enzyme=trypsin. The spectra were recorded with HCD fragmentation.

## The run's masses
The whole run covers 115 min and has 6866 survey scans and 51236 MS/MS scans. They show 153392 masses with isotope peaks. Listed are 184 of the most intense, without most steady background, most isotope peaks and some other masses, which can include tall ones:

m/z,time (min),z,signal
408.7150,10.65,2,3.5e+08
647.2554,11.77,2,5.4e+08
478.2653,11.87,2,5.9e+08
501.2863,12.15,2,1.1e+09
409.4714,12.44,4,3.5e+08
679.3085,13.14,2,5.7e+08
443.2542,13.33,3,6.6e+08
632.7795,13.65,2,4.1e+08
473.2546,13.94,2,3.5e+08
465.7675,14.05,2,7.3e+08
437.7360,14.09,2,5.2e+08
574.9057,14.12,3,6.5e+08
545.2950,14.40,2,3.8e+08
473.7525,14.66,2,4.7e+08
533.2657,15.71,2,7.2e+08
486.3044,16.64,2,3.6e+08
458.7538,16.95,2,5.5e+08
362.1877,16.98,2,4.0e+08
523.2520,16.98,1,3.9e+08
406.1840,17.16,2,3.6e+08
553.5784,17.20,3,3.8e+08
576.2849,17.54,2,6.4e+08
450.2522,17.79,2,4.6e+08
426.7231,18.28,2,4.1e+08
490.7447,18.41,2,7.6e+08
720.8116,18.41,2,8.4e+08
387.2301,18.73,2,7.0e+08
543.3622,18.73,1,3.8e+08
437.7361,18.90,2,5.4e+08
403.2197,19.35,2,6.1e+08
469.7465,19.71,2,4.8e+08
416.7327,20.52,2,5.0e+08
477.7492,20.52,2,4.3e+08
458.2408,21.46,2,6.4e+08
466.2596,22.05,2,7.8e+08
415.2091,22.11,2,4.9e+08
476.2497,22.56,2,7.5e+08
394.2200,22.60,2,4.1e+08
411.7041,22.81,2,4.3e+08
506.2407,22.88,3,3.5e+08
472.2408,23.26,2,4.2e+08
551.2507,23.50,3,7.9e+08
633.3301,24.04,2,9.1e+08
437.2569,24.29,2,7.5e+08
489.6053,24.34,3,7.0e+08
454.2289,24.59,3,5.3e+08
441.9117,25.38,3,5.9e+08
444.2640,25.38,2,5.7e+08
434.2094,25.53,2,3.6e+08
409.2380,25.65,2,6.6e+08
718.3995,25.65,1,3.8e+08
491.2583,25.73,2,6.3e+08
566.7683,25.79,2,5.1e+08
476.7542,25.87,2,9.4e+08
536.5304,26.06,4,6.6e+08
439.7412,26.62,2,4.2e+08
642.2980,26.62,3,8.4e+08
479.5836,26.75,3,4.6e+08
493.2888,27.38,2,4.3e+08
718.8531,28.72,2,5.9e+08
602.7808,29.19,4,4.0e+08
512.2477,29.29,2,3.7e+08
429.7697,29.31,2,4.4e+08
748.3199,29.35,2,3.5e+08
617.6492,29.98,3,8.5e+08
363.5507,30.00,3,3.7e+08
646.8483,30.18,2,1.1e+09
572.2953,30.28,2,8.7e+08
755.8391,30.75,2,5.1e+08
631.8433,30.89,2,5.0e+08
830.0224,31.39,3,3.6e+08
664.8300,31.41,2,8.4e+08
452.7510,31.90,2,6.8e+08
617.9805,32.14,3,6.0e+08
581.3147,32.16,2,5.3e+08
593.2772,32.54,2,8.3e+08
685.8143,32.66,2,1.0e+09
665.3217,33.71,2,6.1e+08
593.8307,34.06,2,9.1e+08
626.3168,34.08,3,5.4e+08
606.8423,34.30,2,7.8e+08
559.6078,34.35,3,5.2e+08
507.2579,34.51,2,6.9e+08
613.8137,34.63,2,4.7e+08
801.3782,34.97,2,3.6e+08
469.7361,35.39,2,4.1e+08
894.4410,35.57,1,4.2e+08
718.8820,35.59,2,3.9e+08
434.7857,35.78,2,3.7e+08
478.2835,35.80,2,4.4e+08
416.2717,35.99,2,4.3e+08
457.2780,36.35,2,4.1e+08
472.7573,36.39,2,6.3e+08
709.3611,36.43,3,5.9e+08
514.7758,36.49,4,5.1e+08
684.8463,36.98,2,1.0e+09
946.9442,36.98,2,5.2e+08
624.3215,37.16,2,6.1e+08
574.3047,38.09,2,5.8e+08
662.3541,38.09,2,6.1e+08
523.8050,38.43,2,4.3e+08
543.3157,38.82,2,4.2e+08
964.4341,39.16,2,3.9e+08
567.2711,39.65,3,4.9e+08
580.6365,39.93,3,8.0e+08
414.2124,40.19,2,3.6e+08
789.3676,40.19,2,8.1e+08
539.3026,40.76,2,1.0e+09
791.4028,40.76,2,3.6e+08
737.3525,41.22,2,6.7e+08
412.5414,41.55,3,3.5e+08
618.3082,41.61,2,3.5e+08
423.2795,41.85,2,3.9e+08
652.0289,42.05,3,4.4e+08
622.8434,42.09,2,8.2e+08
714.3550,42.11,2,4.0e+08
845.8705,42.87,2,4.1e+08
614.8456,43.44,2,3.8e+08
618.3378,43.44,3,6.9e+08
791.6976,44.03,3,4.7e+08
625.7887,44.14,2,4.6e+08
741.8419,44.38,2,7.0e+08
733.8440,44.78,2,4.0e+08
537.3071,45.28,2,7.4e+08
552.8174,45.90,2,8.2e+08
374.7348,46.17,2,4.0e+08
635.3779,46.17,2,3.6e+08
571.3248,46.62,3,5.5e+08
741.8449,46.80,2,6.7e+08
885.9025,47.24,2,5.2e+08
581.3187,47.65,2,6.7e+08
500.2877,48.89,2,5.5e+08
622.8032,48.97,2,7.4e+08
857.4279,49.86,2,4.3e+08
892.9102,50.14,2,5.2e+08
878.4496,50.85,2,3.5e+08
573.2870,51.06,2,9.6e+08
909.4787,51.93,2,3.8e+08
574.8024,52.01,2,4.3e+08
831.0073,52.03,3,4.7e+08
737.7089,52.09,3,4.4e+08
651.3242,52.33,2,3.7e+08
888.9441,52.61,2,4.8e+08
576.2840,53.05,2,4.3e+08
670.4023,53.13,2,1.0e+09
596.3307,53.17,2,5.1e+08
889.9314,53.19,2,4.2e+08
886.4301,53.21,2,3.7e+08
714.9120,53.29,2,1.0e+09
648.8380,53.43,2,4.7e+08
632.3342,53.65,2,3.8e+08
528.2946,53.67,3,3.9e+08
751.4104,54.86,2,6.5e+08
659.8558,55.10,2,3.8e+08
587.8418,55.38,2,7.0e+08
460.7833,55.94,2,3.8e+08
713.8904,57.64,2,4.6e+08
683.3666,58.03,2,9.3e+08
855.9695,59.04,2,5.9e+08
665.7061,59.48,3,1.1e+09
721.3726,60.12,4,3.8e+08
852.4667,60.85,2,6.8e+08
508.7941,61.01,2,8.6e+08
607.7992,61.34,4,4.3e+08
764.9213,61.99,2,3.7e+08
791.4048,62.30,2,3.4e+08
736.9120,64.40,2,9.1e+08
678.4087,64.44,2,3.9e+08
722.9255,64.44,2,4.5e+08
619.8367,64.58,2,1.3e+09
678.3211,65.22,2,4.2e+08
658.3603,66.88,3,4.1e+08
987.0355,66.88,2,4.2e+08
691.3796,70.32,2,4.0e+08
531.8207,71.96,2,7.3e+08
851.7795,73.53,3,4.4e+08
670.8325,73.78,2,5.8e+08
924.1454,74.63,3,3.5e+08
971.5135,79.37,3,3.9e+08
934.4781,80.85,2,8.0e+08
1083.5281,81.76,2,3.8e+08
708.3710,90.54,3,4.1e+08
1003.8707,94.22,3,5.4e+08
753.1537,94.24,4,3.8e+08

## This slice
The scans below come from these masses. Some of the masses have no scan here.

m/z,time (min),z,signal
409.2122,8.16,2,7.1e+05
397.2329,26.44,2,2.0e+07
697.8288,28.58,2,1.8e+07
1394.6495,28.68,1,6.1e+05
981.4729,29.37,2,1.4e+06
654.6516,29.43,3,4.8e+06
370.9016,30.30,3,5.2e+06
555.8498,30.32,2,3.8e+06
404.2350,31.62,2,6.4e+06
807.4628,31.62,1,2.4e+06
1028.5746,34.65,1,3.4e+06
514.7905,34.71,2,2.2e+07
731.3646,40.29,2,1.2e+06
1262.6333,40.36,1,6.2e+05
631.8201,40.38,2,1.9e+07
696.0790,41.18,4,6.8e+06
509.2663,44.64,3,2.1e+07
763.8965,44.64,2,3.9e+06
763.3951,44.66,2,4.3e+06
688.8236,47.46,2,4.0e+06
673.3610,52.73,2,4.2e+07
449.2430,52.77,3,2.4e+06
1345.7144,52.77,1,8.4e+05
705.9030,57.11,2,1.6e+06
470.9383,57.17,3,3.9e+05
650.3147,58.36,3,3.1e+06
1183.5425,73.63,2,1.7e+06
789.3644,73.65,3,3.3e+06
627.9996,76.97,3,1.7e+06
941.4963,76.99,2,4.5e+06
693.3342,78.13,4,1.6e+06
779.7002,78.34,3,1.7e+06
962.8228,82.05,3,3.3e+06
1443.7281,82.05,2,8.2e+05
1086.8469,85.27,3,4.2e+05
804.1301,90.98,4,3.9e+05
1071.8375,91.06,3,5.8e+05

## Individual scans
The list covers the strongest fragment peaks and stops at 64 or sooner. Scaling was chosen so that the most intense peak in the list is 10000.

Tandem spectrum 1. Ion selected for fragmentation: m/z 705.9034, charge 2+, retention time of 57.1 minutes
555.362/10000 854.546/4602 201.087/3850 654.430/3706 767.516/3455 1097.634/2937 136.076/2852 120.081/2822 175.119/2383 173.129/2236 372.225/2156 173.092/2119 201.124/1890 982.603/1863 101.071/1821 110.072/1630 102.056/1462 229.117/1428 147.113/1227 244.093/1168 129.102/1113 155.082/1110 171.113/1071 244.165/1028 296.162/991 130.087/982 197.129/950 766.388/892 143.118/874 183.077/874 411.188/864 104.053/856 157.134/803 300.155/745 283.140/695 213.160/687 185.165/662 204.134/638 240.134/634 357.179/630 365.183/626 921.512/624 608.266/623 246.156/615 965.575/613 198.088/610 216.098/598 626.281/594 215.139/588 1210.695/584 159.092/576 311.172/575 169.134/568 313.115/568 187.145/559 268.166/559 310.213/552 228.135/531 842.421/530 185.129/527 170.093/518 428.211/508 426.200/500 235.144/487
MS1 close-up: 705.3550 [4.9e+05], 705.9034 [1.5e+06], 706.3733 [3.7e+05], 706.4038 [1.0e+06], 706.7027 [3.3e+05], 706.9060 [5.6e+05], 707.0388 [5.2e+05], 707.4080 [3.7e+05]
Call: EALDQSLVPVLAR, secure, 99%
Interpreted peaks: 101.071 = immonium Q | 102.056 = a1 | 157.134 = internal AL-28 | 169.134 = internal VP-28 | 173.092 = a2 | 173.129 = internal SL-28 | 175.119 = y1 | 183.077 = b2-18 | 185.129 = internal AL | 185.165 = internal LV-28 | 197.129 = internal VP | 198.088 = internal QS-18 | 201.087 = b2 | 201.124 = internal SL | 213.160 = internal LV | 216.098 = internal QS | 229.117 = internal LD | 244.093 = internal DQ | 246.156 = y2 | 296.162 = b3-18 | 300.155 = internal ALD | 310.213 = internal LVP | 357.179 = internal LDQ | 411.188 = b4-18 | 428.211 = internal ALDQ | 555.362 = y5 | 626.281 = b6-18 | 654.430 = y6 | 767.516 = y7 | 854.546 = y8 | 965.575 = y9-17 | 982.603 = y9 | 1097.634 = y10

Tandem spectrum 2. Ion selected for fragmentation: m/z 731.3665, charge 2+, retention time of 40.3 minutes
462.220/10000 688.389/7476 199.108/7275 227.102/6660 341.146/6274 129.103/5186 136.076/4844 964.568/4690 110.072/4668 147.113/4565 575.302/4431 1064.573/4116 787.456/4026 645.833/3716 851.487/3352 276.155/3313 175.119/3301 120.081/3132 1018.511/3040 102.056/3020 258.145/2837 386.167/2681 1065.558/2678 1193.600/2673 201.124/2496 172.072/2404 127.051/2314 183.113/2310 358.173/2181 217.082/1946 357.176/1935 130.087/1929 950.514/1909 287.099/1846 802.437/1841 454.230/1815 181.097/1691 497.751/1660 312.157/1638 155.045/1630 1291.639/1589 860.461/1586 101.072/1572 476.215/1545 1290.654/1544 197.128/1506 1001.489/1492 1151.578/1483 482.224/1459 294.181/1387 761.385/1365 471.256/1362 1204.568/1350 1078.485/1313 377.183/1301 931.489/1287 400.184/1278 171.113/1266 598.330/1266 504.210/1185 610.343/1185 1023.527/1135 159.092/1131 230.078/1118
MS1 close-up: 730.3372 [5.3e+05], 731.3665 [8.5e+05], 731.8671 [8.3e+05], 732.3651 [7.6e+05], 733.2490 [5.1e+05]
Call: GNPENYVLIGEEK, secure, 99%
Interpreted peaks: 102.056 = immonium E | 129.103 = y1-18 | 130.087 = y1-17 | 136.076 = immonium Y | 147.113 = y1 | 155.045 = b2-17 | 172.072 = b2 | 258.145 = y2-18 | 276.155 = y2 | 341.146 = internal NPE | 377.183 = internal NYV | 462.220 = y4 | 504.210 = internal PENY | 575.302 = y5 | 645.833 = y11^2 | 688.389 = y6 | 787.456 = y7 | 950.514 = y8 | 1064.573 = y9 | 1193.600 = y10 | 1290.654 = y11

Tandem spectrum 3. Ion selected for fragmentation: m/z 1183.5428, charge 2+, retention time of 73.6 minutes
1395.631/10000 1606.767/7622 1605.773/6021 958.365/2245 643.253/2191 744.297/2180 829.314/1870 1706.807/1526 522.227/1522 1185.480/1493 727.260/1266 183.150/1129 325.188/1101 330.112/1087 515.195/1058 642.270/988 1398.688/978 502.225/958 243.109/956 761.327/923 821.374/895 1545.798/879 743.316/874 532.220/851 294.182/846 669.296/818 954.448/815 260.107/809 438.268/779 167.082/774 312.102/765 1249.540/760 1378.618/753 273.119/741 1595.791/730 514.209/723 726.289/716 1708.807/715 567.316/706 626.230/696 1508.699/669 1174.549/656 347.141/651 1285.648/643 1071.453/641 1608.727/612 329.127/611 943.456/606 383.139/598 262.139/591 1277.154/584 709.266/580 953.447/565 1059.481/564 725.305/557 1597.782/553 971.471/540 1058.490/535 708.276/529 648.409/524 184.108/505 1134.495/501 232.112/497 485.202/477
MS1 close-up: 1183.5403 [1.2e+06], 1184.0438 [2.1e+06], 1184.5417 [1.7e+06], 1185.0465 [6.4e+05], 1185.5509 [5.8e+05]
Call: QMSANQTPIPLNIEC[Carbamidomethyl]FMEDK, secure, 99%
Interpreted peaks: 232.112 = a2 | 243.109 = internal NQ | 260.107 = b2 | 262.139 = y2 | 273.119 = internal SAN | 325.188 = internal PLN | 329.127 = b3-18 | 330.112 = b3-17 | 347.141 = b3 | 514.209 = b5-18 | 515.195 = b5-17 | 522.227 = y4 | 532.220 = b5 | 567.316 = internal PLNIE | 642.270 = b6-18 | 643.253 = b6-17 | 648.409 = internal PIPLNI | 669.296 = y5 | 743.316 = b7-18 | 744.297 = b7-17 | 761.327 = b7 | 829.314 = y6 | 953.447 = b9-18 | 954.448 = b9-17 | 958.365 = y7 | 971.471 = b9 | 1071.453 = y8 | 1174.549 = prec-18^2 | 1185.480 = y9 | 1378.618 = y11-17 | 1395.631 = y11 | 1508.699 = y12 | 1605.773 = y13 | 1606.767 = y13+i | 1706.807 = y14

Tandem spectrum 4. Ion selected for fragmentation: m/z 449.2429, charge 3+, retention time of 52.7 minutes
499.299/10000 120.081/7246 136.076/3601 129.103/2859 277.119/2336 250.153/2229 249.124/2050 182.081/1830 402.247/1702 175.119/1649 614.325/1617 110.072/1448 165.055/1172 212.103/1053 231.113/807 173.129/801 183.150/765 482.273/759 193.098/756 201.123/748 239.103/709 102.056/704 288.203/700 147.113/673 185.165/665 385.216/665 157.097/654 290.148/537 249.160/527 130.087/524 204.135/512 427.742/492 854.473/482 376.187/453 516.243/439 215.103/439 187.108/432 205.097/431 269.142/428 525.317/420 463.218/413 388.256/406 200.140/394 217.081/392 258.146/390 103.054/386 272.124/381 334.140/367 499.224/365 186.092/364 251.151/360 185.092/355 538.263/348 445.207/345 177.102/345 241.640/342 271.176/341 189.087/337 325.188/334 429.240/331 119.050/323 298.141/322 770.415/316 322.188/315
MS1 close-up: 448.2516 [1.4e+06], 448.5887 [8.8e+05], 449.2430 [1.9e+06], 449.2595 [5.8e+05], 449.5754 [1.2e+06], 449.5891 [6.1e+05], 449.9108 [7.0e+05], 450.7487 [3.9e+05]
Call: FEVSLGVDPNIR, secure, 99%
Interpreted peaks: 102.056 = immonium E | 120.081 = immonium F | 129.103 = internal GV-28 | 157.097 = internal GV | 173.129 = internal SL-28 | 175.119 = y1 | 187.108 = internal VS | 201.123 = internal SL | 212.103 = internal PN | 215.103 = internal VD | 241.640 = y4-17^2 | 249.124 = a2 | 250.153 = y4^2 | 258.146 = internal SLG | 271.176 = y2-17 | 272.124 = internal GVD | 277.119 = b2 | 288.203 = y2 | 325.188 = internal PNI | 376.187 = b3 | 385.216 = y3-17 | 402.247 = y3 | 445.207 = b4-18 | 463.218 = b4 | 482.273 = y4-17 | 499.299 = y4 | 614.325 = y5 | 770.415 = y7

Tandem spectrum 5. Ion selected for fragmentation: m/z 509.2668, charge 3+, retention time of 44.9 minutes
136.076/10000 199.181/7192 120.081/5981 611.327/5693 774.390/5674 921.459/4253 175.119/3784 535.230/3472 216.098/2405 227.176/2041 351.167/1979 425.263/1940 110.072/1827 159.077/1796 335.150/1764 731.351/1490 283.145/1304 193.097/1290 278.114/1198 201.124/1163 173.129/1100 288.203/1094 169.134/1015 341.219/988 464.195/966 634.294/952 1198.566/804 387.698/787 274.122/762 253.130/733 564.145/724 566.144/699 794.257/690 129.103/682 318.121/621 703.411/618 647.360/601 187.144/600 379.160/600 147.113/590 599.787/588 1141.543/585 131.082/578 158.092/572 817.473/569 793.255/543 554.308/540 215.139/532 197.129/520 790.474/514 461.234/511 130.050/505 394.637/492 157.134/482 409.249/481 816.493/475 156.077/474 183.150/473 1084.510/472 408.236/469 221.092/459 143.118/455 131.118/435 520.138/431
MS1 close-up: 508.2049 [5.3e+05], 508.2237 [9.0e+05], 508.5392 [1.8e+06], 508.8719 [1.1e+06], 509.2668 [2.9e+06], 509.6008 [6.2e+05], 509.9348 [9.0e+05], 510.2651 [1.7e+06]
Call: LLTGGYFYGEHLR, secure, 99%
Interpreted peaks: 110.072 = immonium H | 120.081 = immonium F | 131.082 = internal TG-28 | 136.076 = immonium Y | 158.092 = y1-17 | 159.077 = internal TG | 175.119 = y1 | 187.144 = internal LT-28 | 193.097 = internal GY-28 | 197.129 = internal LT-18 | 199.181 = a2 | 215.139 = internal LT | 216.098 = internal TGG | 221.092 = internal GY | 227.176 = b2 | 278.114 = internal GGY | 288.203 = y2 | 379.160 = internal TGGY | 387.698 = y6^2 | 408.236 = y3-17 | 425.263 = y3 | 461.234 = y7^2 | 554.308 = y4 | 599.787 = y10^2 | 611.327 = y5 | 774.390 = y6 | 921.459 = y7 | 1141.543 = y9 | 1198.566 = y10

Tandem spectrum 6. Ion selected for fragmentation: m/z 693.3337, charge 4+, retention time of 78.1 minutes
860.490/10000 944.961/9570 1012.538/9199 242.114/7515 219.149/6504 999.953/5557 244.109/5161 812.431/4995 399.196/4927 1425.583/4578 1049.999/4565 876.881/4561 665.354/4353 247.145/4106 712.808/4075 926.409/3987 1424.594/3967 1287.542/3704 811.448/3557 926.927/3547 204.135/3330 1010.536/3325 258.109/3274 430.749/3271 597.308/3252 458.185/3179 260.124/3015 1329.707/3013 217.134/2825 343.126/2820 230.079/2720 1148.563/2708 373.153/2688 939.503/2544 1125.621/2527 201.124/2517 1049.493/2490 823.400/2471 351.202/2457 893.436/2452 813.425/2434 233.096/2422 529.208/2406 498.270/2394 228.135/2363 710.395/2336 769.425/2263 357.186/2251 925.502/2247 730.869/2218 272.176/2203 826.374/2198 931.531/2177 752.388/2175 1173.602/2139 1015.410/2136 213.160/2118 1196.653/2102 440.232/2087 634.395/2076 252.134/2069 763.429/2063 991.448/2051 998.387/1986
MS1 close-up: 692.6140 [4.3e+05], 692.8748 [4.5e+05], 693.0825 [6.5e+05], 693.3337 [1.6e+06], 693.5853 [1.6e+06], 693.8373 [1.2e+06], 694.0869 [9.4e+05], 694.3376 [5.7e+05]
Call: SVEGWIVFVTNIHEEATEDDVHDK isolated at M+1, probable, 90%
Interpreted peaks: 399.196 = y3 | 498.270 = y4 | 712.808 = y12^2 | 826.374 = y14^2 | 876.881 = y15^2 | 926.409 = y16^2 | 991.448 = y17-17^2 | 999.953 = y17^2 | 1049.493 = y18^2 | 1049.999 = y18^2+i | 1287.542 = y11 | 1424.594 = y12

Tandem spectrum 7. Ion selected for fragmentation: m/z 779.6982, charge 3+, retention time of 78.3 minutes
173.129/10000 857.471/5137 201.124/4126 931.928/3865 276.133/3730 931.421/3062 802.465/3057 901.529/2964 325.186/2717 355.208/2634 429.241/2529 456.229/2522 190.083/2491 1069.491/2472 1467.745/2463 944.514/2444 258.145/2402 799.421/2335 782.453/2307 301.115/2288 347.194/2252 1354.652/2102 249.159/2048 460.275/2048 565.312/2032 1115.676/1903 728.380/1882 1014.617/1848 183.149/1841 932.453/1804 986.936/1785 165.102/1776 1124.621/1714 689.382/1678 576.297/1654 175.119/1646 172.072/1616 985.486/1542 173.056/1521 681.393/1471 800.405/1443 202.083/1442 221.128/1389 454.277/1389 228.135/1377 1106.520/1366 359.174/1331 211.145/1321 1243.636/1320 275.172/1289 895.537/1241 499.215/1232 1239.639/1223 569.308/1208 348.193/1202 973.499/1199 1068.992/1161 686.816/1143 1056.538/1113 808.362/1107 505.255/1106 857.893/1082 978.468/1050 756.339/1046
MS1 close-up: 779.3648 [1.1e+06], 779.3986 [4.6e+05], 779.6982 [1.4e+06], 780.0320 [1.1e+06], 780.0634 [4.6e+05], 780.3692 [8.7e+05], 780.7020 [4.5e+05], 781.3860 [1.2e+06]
Call: SLFQFVQDHEEEMAWLAEK, probable, 90%
Interpreted peaks: 173.129 = a2 | 201.124 = b2 | 258.145 = y2-18 | 347.194 = y3 | 348.193 = b3 | 460.275 = y4 | 686.816 = y11^2 | 808.362 = y13^2 | 857.893 = y14^2 | 931.421 = y15^2 | 931.928 = y15^2+i | 1068.992 = y17^2 | 1069.491 = y17^2+i | 1106.520 = y9

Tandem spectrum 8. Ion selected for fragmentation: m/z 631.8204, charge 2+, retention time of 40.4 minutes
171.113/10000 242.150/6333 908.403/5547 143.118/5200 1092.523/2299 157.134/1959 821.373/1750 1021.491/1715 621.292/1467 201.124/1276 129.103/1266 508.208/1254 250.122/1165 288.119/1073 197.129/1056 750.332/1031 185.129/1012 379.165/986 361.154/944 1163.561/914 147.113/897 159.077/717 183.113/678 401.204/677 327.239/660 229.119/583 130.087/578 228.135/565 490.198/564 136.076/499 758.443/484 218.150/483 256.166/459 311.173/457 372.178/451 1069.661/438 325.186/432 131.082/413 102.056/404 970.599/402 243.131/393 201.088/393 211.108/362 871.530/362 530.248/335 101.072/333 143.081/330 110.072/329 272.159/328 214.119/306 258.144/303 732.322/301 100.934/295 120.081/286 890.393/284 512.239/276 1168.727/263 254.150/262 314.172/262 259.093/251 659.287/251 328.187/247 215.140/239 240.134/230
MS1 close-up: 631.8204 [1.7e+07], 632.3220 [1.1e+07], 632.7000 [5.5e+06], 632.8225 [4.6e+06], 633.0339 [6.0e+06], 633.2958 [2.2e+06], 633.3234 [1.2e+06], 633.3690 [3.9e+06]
Call: VAALSAELEECK, secure, 99%
Interpreted peaks: 102.056 = immonium E | 129.103 = y1-18 | 130.087 = y1-17 | 131.082 = internal SA-28 | 143.081 = internal AA | 143.118 = a2 | 147.113 = y1 | 157.134 = internal AL-28 | 159.077 = internal SA | 171.113 = b2 | 183.113 = internal LS-18 | 185.129 = internal AL | 201.088 = internal AE | 201.124 = internal LS | 242.150 = b3 | 250.122 = y2 | 254.150 = internal ALS-18 | 256.166 = internal AAL | 259.093 = internal EE | 272.159 = internal ALS | 288.119 = internal SAE | 314.172 = internal AEL | 361.154 = y3-18 | 372.178 = internal ELE | 379.165 = y3 | 401.204 = internal LSAE | 490.198 = y4-18 | 508.208 = y4 | 621.292 = y5 | 732.322 = y6-18 | 750.332 = y6 | 821.373 = y7 | 890.393 = y8-18 | 908.403 = y8 | 1021.491 = y9 | 1092.523 = y10 | 1163.561 = y11

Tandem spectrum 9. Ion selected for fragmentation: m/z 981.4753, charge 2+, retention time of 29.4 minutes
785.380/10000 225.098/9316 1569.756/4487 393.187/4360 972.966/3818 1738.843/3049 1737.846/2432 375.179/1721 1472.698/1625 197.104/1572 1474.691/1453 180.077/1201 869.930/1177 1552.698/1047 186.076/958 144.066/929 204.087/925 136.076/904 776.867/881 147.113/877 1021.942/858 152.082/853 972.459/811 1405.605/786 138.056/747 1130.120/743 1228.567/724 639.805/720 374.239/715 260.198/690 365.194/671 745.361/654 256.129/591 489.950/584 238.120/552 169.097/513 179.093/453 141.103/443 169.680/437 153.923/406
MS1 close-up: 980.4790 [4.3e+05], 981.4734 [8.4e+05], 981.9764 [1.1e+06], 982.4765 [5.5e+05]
Call: HSPAPPFTTSNSSYNNIK, probable, 90%
Interpreted peaks: 136.076 = immonium Y | 141.103 = internal PA-28 | 147.113 = y1 | 169.097 = internal PA | 197.104 = a2 | 225.098 = b2 | 238.120 = internal SPA-18 | 256.129 = internal SPA | 260.198 = y2 | 365.194 = a4 | 374.239 = y3 | 375.179 = b4-18 | 393.187 = b4 | 776.867 = y14-17^2 | 785.380 = y14^2 | 972.459 = prec-18^2 | 972.966 = prec-17^2 | 1472.698 = y13 | 1569.756 = y14 | 1737.846 = y16 | 1738.843 = y16+i

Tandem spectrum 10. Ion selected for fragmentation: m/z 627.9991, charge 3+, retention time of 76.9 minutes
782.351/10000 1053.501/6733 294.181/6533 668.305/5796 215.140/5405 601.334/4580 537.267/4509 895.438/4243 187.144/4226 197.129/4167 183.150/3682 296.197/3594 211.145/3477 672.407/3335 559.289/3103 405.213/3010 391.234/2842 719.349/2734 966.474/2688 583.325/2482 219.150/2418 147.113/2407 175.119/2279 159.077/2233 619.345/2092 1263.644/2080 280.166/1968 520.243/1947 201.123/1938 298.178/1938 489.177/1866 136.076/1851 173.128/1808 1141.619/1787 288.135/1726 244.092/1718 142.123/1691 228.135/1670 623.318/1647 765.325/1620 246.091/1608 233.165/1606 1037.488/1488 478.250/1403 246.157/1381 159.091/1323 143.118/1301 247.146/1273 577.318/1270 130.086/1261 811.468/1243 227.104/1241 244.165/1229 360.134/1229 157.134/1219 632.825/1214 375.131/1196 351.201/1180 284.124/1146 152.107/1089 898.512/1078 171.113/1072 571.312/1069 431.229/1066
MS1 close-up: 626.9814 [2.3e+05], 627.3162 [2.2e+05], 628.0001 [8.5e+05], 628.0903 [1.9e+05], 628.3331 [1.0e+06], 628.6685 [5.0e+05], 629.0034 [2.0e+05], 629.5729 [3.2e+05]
Call: LTVFGTPLSALNMNEFK, secure, 99%
Interpreted peaks: 130.086 = y1-17 | 147.113 = y1 | 159.077 = internal GT | 173.128 = internal TV-28 | 183.150 = internal PL-28 | 187.144 = a2 | 197.129 = b2-18 | 201.123 = internal TV | 211.145 = internal PL | 215.140 = b2 | 219.150 = internal VF-28 | 228.135 = internal LN | 244.092 = internal NE | 246.091 = internal NM | 247.146 = internal VF | 280.166 = internal PLS-18 | 294.181 = y2 | 296.197 = b3-18 | 298.178 = internal PLS | 360.134 = internal NMN | 375.131 = internal MNE | 405.213 = y3-18 | 489.177 = internal NMNE | 520.243 = y4-17 | 537.267 = y4 | 601.334 = b6-18 | 619.345 = b6 | 623.318 = y11-18^2 | 668.305 = y5 | 765.325 = y6-17 | 782.351 = y6 | 811.468 = b8-18 | 895.438 = y7 | 898.512 = b9-18 | 966.474 = y8 | 1053.501 = y9 | 1263.644 = y11

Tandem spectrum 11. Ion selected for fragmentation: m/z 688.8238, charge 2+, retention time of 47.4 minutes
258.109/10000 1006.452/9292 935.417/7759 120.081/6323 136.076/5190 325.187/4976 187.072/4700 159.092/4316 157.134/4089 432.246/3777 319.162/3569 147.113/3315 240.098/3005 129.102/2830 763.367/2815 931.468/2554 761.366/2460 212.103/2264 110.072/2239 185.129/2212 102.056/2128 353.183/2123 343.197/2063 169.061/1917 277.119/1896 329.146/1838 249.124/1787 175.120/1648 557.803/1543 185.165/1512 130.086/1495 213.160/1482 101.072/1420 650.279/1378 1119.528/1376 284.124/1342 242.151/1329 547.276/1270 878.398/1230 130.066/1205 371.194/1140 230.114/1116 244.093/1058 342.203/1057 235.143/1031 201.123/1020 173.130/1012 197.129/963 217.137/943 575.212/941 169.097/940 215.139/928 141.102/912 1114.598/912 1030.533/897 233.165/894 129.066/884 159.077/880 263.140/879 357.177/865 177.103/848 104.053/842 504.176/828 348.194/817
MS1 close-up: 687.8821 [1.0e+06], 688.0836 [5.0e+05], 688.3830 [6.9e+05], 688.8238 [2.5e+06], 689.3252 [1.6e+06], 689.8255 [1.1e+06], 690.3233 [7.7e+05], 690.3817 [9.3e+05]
Call: EGAIAGDLCDLGDK, secure, 99%
Interpreted peaks: 101.072 = internal GA-28 | 102.056 = a1 | 129.066 = internal GA | 129.102 = y1-18 | 130.086 = y1-17 | 147.113 = y1 | 157.134 = internal AI-28 | 159.077 = a2 | 169.061 = b2-18 | 185.129 = internal AI | 187.072 = b2 | 230.114 = a3 | 240.098 = b3-18 | 242.151 = internal GAI | 244.093 = internal AGD | 258.109 = b3 | 319.162 = y3 | 343.197 = a4 | 353.183 = b4-18 | 357.177 = internal IAGD | 371.194 = b4 | 432.246 = y4 | 547.276 = y5 | 650.279 = y6 | 763.367 = y7 | 878.398 = y8 | 935.417 = y9 | 1006.452 = y10 | 1119.528 = y11

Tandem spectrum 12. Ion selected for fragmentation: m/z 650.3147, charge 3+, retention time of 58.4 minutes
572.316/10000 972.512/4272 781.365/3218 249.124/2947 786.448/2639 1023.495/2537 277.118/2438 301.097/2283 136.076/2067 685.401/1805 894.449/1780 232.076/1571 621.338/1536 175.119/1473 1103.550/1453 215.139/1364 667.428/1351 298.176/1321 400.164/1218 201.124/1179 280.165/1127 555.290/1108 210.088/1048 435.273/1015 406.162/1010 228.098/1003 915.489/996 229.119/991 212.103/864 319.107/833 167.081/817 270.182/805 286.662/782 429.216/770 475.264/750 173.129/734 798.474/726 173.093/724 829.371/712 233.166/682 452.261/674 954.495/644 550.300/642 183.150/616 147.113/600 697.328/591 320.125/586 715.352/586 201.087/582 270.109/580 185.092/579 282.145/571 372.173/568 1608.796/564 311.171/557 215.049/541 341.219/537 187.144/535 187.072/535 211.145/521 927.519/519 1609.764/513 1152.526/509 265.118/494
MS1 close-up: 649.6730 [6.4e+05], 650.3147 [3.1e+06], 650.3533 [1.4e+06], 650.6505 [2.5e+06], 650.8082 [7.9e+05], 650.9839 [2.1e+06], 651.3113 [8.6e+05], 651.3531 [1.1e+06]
Call: AC[Carbamidomethyl]SVPSLMMGETLPNVSR, secure, 99%
Interpreted peaks: 167.081 = internal PS-18 | 173.129 = internal SL-28 | 175.119 = y1 | 183.150 = internal LP-28 | 185.092 = internal PS | 187.072 = internal GE | 187.144 = internal TL-28 | 201.124 = internal SL | 211.145 = internal LP | 212.103 = internal PN | 215.139 = internal TL | 232.076 = b2 | 280.165 = internal PSL-18 | 286.662 = y5^2 | 298.176 = internal PSL | 301.097 = b3-18 | 311.171 = internal PNV | 319.107 = b3 | 400.164 = b4-18 | 429.216 = internal PSLM | 475.264 = y4 | 555.290 = y5-17 | 572.316 = y5 | 685.401 = y6 | 697.328 = b7-18 | 715.352 = b7 | 786.448 = y7 | 915.489 = y8 | 954.495 = y9-18 | 972.512 = y9 | 1103.550 = y10

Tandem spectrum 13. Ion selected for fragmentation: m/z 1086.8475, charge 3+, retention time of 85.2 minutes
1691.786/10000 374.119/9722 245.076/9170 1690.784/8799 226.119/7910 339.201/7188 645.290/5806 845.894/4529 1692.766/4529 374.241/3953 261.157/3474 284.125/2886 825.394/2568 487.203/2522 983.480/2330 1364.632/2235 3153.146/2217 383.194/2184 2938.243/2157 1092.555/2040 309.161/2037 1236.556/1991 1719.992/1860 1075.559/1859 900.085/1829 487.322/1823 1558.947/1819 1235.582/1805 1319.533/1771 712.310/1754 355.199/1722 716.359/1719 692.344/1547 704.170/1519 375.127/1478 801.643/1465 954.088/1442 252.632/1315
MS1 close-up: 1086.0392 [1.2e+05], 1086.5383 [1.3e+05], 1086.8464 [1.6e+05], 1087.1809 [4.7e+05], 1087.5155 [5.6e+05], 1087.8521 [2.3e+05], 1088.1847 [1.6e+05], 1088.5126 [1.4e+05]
Call: DEEIPQIPDAVFDVPTGAEC[Carbamidomethyl]DDMNLLLNK, probable, 90%
Interpreted peaks: 226.119 = internal PQ | 245.076 = b2 | 261.157 = y2 | 284.125 = internal PDA | 339.201 = internal IPQ | 355.199 = internal VPTG | 374.119 = b3 | 374.241 = y3 | 383.194 = internal PDAV | 487.203 = b4 | 487.322 = y4 | 645.290 = internal PDAVFD | 712.310 = b6 | 825.394 = b7 | 845.894 = y15^2 | 1075.559 = y9 | 1235.582 = y10 | 1364.632 = y11 | 1690.784 = y15 | 1691.786 = y15+i

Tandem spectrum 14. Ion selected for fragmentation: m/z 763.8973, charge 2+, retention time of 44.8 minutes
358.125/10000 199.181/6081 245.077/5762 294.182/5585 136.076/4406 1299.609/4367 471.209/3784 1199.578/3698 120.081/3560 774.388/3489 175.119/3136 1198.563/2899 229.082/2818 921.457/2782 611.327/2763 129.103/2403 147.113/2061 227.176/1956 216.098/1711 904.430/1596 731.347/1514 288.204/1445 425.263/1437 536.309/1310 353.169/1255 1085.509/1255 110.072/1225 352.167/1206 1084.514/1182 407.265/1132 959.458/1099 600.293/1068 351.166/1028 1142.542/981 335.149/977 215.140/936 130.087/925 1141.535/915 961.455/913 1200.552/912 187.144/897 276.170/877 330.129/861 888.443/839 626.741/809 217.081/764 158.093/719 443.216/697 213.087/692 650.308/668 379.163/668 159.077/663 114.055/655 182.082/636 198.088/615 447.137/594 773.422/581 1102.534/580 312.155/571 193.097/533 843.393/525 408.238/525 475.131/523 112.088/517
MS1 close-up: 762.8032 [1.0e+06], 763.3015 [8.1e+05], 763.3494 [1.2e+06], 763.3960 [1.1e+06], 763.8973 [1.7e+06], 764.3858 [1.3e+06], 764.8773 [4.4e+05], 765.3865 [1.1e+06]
Call: LLTGGYFYGEHLR isolated at M+1, secure, 99%
Interpreted peaks: 110.072 = immonium H | 112.088 = immonium R-17 | 120.081 = immonium F | 136.076 = immonium Y | 158.093 = y1-17 | 175.119 = y1 | 198.088 = internal TGG-18 | 199.181 = a2 | 216.098 = internal TGG | 227.176 = b2 | 288.204 = y2 | 379.163 = internal TGGY | 408.238 = y3-17 | 425.263 = y3 | 611.327 = y5 | 650.308 = y11^2 | 774.388 = y6 | 904.430 = y7-17 | 921.457 = y7 | 1084.514 = y8 | 1085.509 = y8+i | 1141.535 = y9 | 1142.542 = y9+i | 1198.563 = y10 | 1299.609 = y11

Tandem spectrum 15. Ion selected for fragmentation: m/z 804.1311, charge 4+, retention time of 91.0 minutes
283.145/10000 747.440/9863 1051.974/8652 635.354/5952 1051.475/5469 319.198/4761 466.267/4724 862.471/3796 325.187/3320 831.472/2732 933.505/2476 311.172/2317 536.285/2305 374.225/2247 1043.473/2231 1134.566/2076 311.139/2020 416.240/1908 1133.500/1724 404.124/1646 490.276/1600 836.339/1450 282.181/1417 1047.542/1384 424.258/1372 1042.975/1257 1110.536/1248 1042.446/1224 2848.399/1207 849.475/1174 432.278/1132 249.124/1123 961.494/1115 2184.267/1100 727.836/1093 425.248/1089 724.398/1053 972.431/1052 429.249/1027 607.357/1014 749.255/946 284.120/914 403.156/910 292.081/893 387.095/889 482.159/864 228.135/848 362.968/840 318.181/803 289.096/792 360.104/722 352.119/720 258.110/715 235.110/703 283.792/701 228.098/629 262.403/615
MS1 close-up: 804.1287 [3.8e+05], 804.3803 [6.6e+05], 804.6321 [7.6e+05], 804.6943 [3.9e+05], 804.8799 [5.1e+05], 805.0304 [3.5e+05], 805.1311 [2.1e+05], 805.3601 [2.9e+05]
Call: PNLPNVLTFMC[Carbamidomethyl]QDFSEDASNADPAIFTAK, probable, 90%
Interpreted peaks: 282.181 = internal PAI | 311.172 = internal PNV | 319.198 = y3 | 325.187 = b3 | 374.225 = y7^2 | 404.124 = internal C[Carbamidomethyl]QD | 424.258 = internal LPNV | 429.249 = internal PAIF | 466.267 = y4 | 536.285 = b5 | 607.357 = a6 | 635.354 = b6 | 747.440 = y7 | 831.472 = b8-18 | 849.475 = b8 | 862.471 = y8 | 933.505 = y9 | 1047.542 = y10 | 1134.566 = y11

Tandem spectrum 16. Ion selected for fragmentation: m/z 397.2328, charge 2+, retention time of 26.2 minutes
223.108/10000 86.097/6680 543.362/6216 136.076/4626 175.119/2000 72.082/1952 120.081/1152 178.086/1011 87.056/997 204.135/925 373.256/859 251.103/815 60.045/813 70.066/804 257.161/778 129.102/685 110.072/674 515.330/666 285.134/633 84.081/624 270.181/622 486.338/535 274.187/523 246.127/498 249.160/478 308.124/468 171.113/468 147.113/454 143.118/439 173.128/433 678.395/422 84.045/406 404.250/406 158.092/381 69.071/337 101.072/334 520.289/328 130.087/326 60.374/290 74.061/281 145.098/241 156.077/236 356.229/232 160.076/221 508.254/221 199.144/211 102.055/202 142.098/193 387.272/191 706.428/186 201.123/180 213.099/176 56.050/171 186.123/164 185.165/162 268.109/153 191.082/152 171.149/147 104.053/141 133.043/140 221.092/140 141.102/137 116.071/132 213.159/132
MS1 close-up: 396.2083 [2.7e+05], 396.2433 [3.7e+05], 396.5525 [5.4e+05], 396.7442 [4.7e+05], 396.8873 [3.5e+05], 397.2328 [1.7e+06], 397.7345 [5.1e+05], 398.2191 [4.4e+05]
Call: SYIAALR, favoured, 70%
Interpreted peaks: 60.045 = a1 | 86.097 = immonium L/I | 136.076 = immonium Y | 158.092 = y1-17 | 175.119 = y1 | 223.108 = a2 | 251.103 = b2 | 543.362 = y5 | 706.428 = y6

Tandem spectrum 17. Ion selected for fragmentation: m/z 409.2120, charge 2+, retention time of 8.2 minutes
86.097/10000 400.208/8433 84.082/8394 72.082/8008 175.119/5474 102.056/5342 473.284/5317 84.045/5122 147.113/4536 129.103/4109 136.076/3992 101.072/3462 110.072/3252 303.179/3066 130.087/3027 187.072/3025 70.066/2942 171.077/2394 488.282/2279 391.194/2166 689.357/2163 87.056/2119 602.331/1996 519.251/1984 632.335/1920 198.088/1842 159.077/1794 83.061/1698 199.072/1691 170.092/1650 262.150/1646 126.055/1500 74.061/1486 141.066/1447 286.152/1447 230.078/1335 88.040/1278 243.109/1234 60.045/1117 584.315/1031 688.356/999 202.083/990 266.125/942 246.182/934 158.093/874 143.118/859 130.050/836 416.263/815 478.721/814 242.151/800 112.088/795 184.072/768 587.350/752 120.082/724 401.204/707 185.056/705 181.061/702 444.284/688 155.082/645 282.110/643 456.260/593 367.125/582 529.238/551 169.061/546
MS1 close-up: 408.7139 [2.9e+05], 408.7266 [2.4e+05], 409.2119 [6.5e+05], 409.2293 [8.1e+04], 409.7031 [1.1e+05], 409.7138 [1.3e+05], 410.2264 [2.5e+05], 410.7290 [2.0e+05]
Call: QSEGLQR, secure, 99%
Interpreted peaks: 60.045 = immonium S | 84.045 = immonium E-18 | 86.097 = immonium L/I | 101.072 = a1 | 102.056 = immonium E | 112.088 = immonium R-17 | 158.093 = y1-17 | 175.119 = y1 | 198.088 = b2-18 | 199.072 = b2-17 | 286.152 = y2-17 | 303.179 = y2 | 400.208 = prec-18^2 | 416.263 = y3 | 456.260 = y4-17 | 473.284 = y4 | 584.315 = y5-18 | 602.331 = y5 | 689.357 = y6

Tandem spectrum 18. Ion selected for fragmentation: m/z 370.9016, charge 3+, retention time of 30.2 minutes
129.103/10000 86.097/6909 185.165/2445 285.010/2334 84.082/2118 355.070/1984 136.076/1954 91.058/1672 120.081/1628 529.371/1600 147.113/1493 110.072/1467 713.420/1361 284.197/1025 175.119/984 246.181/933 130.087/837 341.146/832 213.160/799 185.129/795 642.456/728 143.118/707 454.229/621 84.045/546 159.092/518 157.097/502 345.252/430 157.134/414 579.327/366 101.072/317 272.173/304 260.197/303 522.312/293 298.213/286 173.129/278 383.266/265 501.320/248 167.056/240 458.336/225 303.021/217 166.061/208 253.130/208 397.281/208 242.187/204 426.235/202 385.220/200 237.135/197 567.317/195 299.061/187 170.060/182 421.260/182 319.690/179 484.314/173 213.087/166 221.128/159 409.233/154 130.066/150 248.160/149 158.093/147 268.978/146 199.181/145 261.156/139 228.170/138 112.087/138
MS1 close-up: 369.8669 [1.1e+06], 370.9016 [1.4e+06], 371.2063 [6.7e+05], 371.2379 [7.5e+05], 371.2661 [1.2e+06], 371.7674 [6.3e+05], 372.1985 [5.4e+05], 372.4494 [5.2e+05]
Call: GVIKPDQLIK, secure, 99%
Interpreted peaks: 84.045 = immonium Q-17 | 84.082 = immonium K-17 | 86.097 = immonium L/I | 101.072 = immonium Q | 129.103 = a2 | 130.087 = y1-17 | 147.113 = y1 | 157.097 = b2 | 242.187 = a3 | 260.197 = y2 | 341.146 = internal PDQ | 421.260 = y7^2 | 454.229 = internal PDQL | 484.314 = y4-17 | 567.317 = internal PDQLI | 713.420 = y6
Likely also present: VLAIVVK (2+, m/z 371.27): 213.160 = b2 | 246.181 = y2 | 284.197 = b3 | 345.252 = y3 | 397.281 = b4 | 458.336 = y4 | 529.371 = y5 | 642.456 = y6

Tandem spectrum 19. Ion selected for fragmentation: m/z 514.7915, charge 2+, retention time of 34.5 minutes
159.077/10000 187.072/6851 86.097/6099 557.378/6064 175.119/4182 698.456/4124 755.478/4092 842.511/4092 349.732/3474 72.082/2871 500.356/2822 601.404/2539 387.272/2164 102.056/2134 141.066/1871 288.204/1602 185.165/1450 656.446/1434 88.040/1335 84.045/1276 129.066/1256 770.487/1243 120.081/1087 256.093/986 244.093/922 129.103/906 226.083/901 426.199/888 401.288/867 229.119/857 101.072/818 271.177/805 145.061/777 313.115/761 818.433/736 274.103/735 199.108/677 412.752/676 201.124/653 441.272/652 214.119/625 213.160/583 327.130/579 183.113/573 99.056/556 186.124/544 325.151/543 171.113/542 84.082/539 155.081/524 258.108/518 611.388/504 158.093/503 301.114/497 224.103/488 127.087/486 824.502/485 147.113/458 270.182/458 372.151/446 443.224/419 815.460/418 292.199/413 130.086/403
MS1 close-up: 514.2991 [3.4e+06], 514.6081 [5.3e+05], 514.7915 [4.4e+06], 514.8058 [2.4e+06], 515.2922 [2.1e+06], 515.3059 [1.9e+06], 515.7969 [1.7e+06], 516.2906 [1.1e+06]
Call: DASGPTLVLR, secure, 99%
Interpreted peaks: 72.082 = immonium V | 86.097 = immonium L/I | 88.040 = a1 | 127.087 = internal GP-28 | 145.061 = internal SG | 155.081 = internal GP | 158.093 = y1-17 | 159.077 = a2 | 171.113 = internal PT-28 | 175.119 = y1 | 185.165 = internal LV-28 | 187.072 = b2 | 199.108 = internal PT | 213.160 = internal LV | 256.093 = b3-18 | 271.177 = y2-17 | 274.103 = b3 | 288.204 = y2 | 292.199 = y5-18^2 | 313.115 = b4-18 | 349.732 = y6^2 | 387.272 = y3 | 412.752 = y8-18^2 | 500.356 = y4 | 601.404 = y5 | 698.456 = y6 | 755.478 = y7 | 824.502 = y8-18 | 842.511 = y8

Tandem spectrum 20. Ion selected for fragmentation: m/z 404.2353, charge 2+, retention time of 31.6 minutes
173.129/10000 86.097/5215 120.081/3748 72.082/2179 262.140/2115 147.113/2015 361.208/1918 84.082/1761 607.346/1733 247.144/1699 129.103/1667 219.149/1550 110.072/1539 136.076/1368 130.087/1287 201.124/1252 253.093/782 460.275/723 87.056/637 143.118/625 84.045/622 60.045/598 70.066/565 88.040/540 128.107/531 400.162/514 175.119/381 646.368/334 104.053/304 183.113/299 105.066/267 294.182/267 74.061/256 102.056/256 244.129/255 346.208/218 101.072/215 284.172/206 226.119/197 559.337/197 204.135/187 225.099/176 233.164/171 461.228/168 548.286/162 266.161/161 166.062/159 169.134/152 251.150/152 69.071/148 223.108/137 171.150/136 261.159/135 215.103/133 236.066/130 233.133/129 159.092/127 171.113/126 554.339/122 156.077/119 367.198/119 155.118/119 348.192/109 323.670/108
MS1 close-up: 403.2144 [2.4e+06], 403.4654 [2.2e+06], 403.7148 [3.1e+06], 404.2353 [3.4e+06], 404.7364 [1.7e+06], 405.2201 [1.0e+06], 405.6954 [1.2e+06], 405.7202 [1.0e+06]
Call: SIFVVDK, secure, 99%
Interpreted peaks: 60.045 = a1 | 72.082 = immonium V | 84.082 = immonium K-17 | 86.097 = immonium L/I | 88.040 = immonium D | 120.081 = immonium F | 129.103 = y1-18 | 130.087 = y1-17 | 147.113 = y1 | 173.129 = a2 | 183.113 = b2-18 | 201.124 = b2 | 215.103 = internal VD | 219.149 = internal FV-28 | 233.164 = internal IF-28 | 244.129 = y2-18 | 247.144 = internal FV | 261.159 = internal IF | 262.140 = y2 | 348.192 = b3 | 361.208 = y3 | 460.275 = y4 | 607.346 = y5

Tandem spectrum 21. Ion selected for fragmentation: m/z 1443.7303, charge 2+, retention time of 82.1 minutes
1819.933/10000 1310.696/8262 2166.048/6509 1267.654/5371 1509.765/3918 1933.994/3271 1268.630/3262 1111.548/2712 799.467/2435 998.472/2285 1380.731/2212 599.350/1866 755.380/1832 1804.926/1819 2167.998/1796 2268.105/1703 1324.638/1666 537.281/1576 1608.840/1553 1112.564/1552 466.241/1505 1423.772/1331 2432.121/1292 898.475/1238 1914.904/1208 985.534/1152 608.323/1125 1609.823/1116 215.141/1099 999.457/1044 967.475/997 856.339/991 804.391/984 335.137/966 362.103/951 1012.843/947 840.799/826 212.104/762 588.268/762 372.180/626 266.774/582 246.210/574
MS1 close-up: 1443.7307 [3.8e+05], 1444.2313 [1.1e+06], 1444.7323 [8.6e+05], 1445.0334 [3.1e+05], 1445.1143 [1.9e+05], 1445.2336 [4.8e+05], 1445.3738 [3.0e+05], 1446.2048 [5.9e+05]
Call: TILGAYNGYNPNVEIGVLNEFAAGAYR, secure, 99%
Interpreted peaks: 212.104 = internal NP | 215.141 = b2 | 335.137 = internal YNG | 466.241 = y4 | 537.281 = y5 | 608.323 = y6 | 755.380 = y7 | 967.475 = y18^2 | 998.472 = y9 | 1111.548 = y10 | 1267.654 = y12 | 1380.731 = y13 | 1509.765 = y14 | 1608.840 = y15 | 1819.933 = y17 | 1933.994 = y18 | 2268.105 = y21

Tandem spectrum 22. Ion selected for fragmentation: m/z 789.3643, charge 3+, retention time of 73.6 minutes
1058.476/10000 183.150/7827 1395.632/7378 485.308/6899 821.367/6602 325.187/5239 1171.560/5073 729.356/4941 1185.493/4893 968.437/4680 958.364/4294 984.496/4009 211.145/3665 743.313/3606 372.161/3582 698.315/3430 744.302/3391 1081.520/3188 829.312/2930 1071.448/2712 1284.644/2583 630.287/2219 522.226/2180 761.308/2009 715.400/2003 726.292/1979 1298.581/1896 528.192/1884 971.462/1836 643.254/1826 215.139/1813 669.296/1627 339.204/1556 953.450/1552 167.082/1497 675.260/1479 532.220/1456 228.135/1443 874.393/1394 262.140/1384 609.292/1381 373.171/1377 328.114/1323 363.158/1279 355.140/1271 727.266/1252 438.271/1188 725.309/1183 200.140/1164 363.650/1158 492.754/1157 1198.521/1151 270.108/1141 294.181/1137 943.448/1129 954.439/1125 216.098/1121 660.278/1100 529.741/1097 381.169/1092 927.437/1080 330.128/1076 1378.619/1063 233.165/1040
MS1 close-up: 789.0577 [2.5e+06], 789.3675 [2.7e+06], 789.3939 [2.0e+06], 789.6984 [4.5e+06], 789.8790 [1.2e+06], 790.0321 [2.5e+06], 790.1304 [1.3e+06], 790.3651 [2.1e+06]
The same neutral mass as scan 3, in a different charge state and at about the same time. Recurring here: scan 3's b9, y2, y4, y5, y7, y8, y9 and y11.
Call: QMSANQTPIPLNIEC[Carbamidomethyl]FMEDK, secure, 99%
Interpreted peaks: 262.140 = y2 | 325.187 = internal PLN | 373.171 = y3-18 | 438.271 = internal IPLN | 522.226 = y4 | 532.220 = b5 | 643.254 = b6-17 | 660.278 = b6 | 669.296 = y5 | 698.315 = y11^2 | 743.313 = b7-18 | 744.302 = b7-17 | 953.450 = b9-18 | 954.439 = b9-17 | 958.364 = y7 | 971.462 = b9 | 1071.448 = y8 | 1185.493 = y9 | 1298.581 = y10 | 1378.619 = y11-17 | 1395.632 = y11

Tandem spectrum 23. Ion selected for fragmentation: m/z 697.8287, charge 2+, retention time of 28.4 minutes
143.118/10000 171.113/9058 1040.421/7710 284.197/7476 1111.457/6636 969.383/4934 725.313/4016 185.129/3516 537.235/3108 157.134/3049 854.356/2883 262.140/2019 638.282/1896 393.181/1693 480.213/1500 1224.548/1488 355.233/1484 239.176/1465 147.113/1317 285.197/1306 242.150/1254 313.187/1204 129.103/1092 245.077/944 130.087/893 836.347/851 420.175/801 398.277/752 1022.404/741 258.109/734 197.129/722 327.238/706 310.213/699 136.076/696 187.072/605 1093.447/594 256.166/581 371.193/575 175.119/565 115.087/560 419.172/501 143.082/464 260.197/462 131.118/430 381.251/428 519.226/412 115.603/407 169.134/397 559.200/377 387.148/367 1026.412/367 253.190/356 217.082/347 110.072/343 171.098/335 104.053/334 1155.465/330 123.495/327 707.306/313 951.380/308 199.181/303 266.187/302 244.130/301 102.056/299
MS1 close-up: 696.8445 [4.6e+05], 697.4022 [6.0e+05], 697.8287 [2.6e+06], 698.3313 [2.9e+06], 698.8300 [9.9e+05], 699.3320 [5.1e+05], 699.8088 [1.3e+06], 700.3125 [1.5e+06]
Call: GILAADESTGSMDK, secure, 99%
Interpreted peaks: 102.056 = immonium E | 104.053 = immonium M | 115.087 = internal AA-28 | 129.103 = y1-18 | 130.087 = y1-17 | 143.082 = internal AA | 143.118 = a2 | 147.113 = y1 | 157.134 = internal LA-28 | 171.113 = b2 | 185.129 = internal LA | 187.072 = internal AD | 217.082 = internal ES | 244.130 = y2-18 | 245.077 = internal DE | 256.166 = internal LAA | 258.109 = internal AAD | 262.140 = y2 | 266.187 = b3-18 | 284.197 = b3 | 327.238 = a4 | 355.233 = b4 | 371.193 = internal LAAD | 393.181 = y3 | 419.172 = y8-17^2 | 480.213 = y4 | 519.226 = y5-18 | 537.235 = y5 | 638.282 = y6 | 707.306 = y7-18 | 725.313 = y7 | 836.347 = y8-18 | 854.356 = y8 | 951.380 = y9-18 | 969.383 = y9 | 1022.404 = y10-18 | 1040.421 = y10 | 1093.447 = y11-18 | 1111.457 = y11 | 1224.548 = y12

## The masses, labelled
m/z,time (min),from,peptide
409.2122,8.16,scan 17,QSEGLQR
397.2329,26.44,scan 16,SYIAALR (uncertain)
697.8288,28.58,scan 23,GILAADESTGSMDK
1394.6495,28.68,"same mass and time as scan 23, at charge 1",GILAADESTGSMDK
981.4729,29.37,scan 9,HSPAPPFTTSNSSYNNIK
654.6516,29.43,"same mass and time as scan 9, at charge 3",HSPAPPFTTSNSSYNNIK
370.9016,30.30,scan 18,GVIKPDQLIK
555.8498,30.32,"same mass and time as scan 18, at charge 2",GVIKPDQLIK
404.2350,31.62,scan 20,SIFVVDK
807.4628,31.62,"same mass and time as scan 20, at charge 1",SIFVVDK
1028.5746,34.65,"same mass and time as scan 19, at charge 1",DASGPTLVLR
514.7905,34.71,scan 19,DASGPTLVLR
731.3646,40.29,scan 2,GNPENYVLIGEEK
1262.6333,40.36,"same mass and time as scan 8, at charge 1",VAALSAELEECK
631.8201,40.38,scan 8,VAALSAELEECK
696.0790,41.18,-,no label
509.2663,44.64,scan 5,LLTGGYFYGEHLR
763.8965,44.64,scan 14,LLTGGYFYGEHLR isolated at M+1
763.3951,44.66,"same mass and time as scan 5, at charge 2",LLTGGYFYGEHLR
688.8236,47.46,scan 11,EGAIAGDLCDLGDK
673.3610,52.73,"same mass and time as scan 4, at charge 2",FEVSLGVDPNIR
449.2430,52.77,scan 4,FEVSLGVDPNIR
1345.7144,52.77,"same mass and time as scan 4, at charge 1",FEVSLGVDPNIR
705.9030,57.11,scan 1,EALDQSLVPVLAR
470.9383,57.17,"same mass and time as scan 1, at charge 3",EALDQSLVPVLAR
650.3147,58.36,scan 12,AC[Carbamidomethyl]SVPSLMMGETLPNVSR
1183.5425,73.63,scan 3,QMSANQTPIPLNIEC[Carbamidomethyl]FMEDK
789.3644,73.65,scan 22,QMSANQTPIPLNIEC[Carbamidomethyl]FMEDK
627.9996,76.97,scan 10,LTVFGTPLSALNMNEFK
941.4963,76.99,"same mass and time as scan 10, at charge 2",LTVFGTPLSALNMNEFK
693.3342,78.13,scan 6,SVEGWIVFVTNIHEEATEDDVHDK isolated at M+1
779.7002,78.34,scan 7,SLFQFVQDHEEEMAWLAEK
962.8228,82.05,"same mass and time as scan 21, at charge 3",TILGAYNGYNPNVEIGVLNEFAAGAYR
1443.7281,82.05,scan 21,TILGAYNGYNPNVEIGVLNEFAAGAYR
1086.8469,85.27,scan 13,DEEIPQIPDAVFDVPTGAEC[Carbamidomethyl]DDMNLLLNK
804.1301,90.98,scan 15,PNLPNVLTFMC[Carbamidomethyl]QDFSEDASNADPAIFTAK
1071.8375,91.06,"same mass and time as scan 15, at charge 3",PNLPNVLTFMC[Carbamidomethyl]QDFSEDASNADPAIFTAK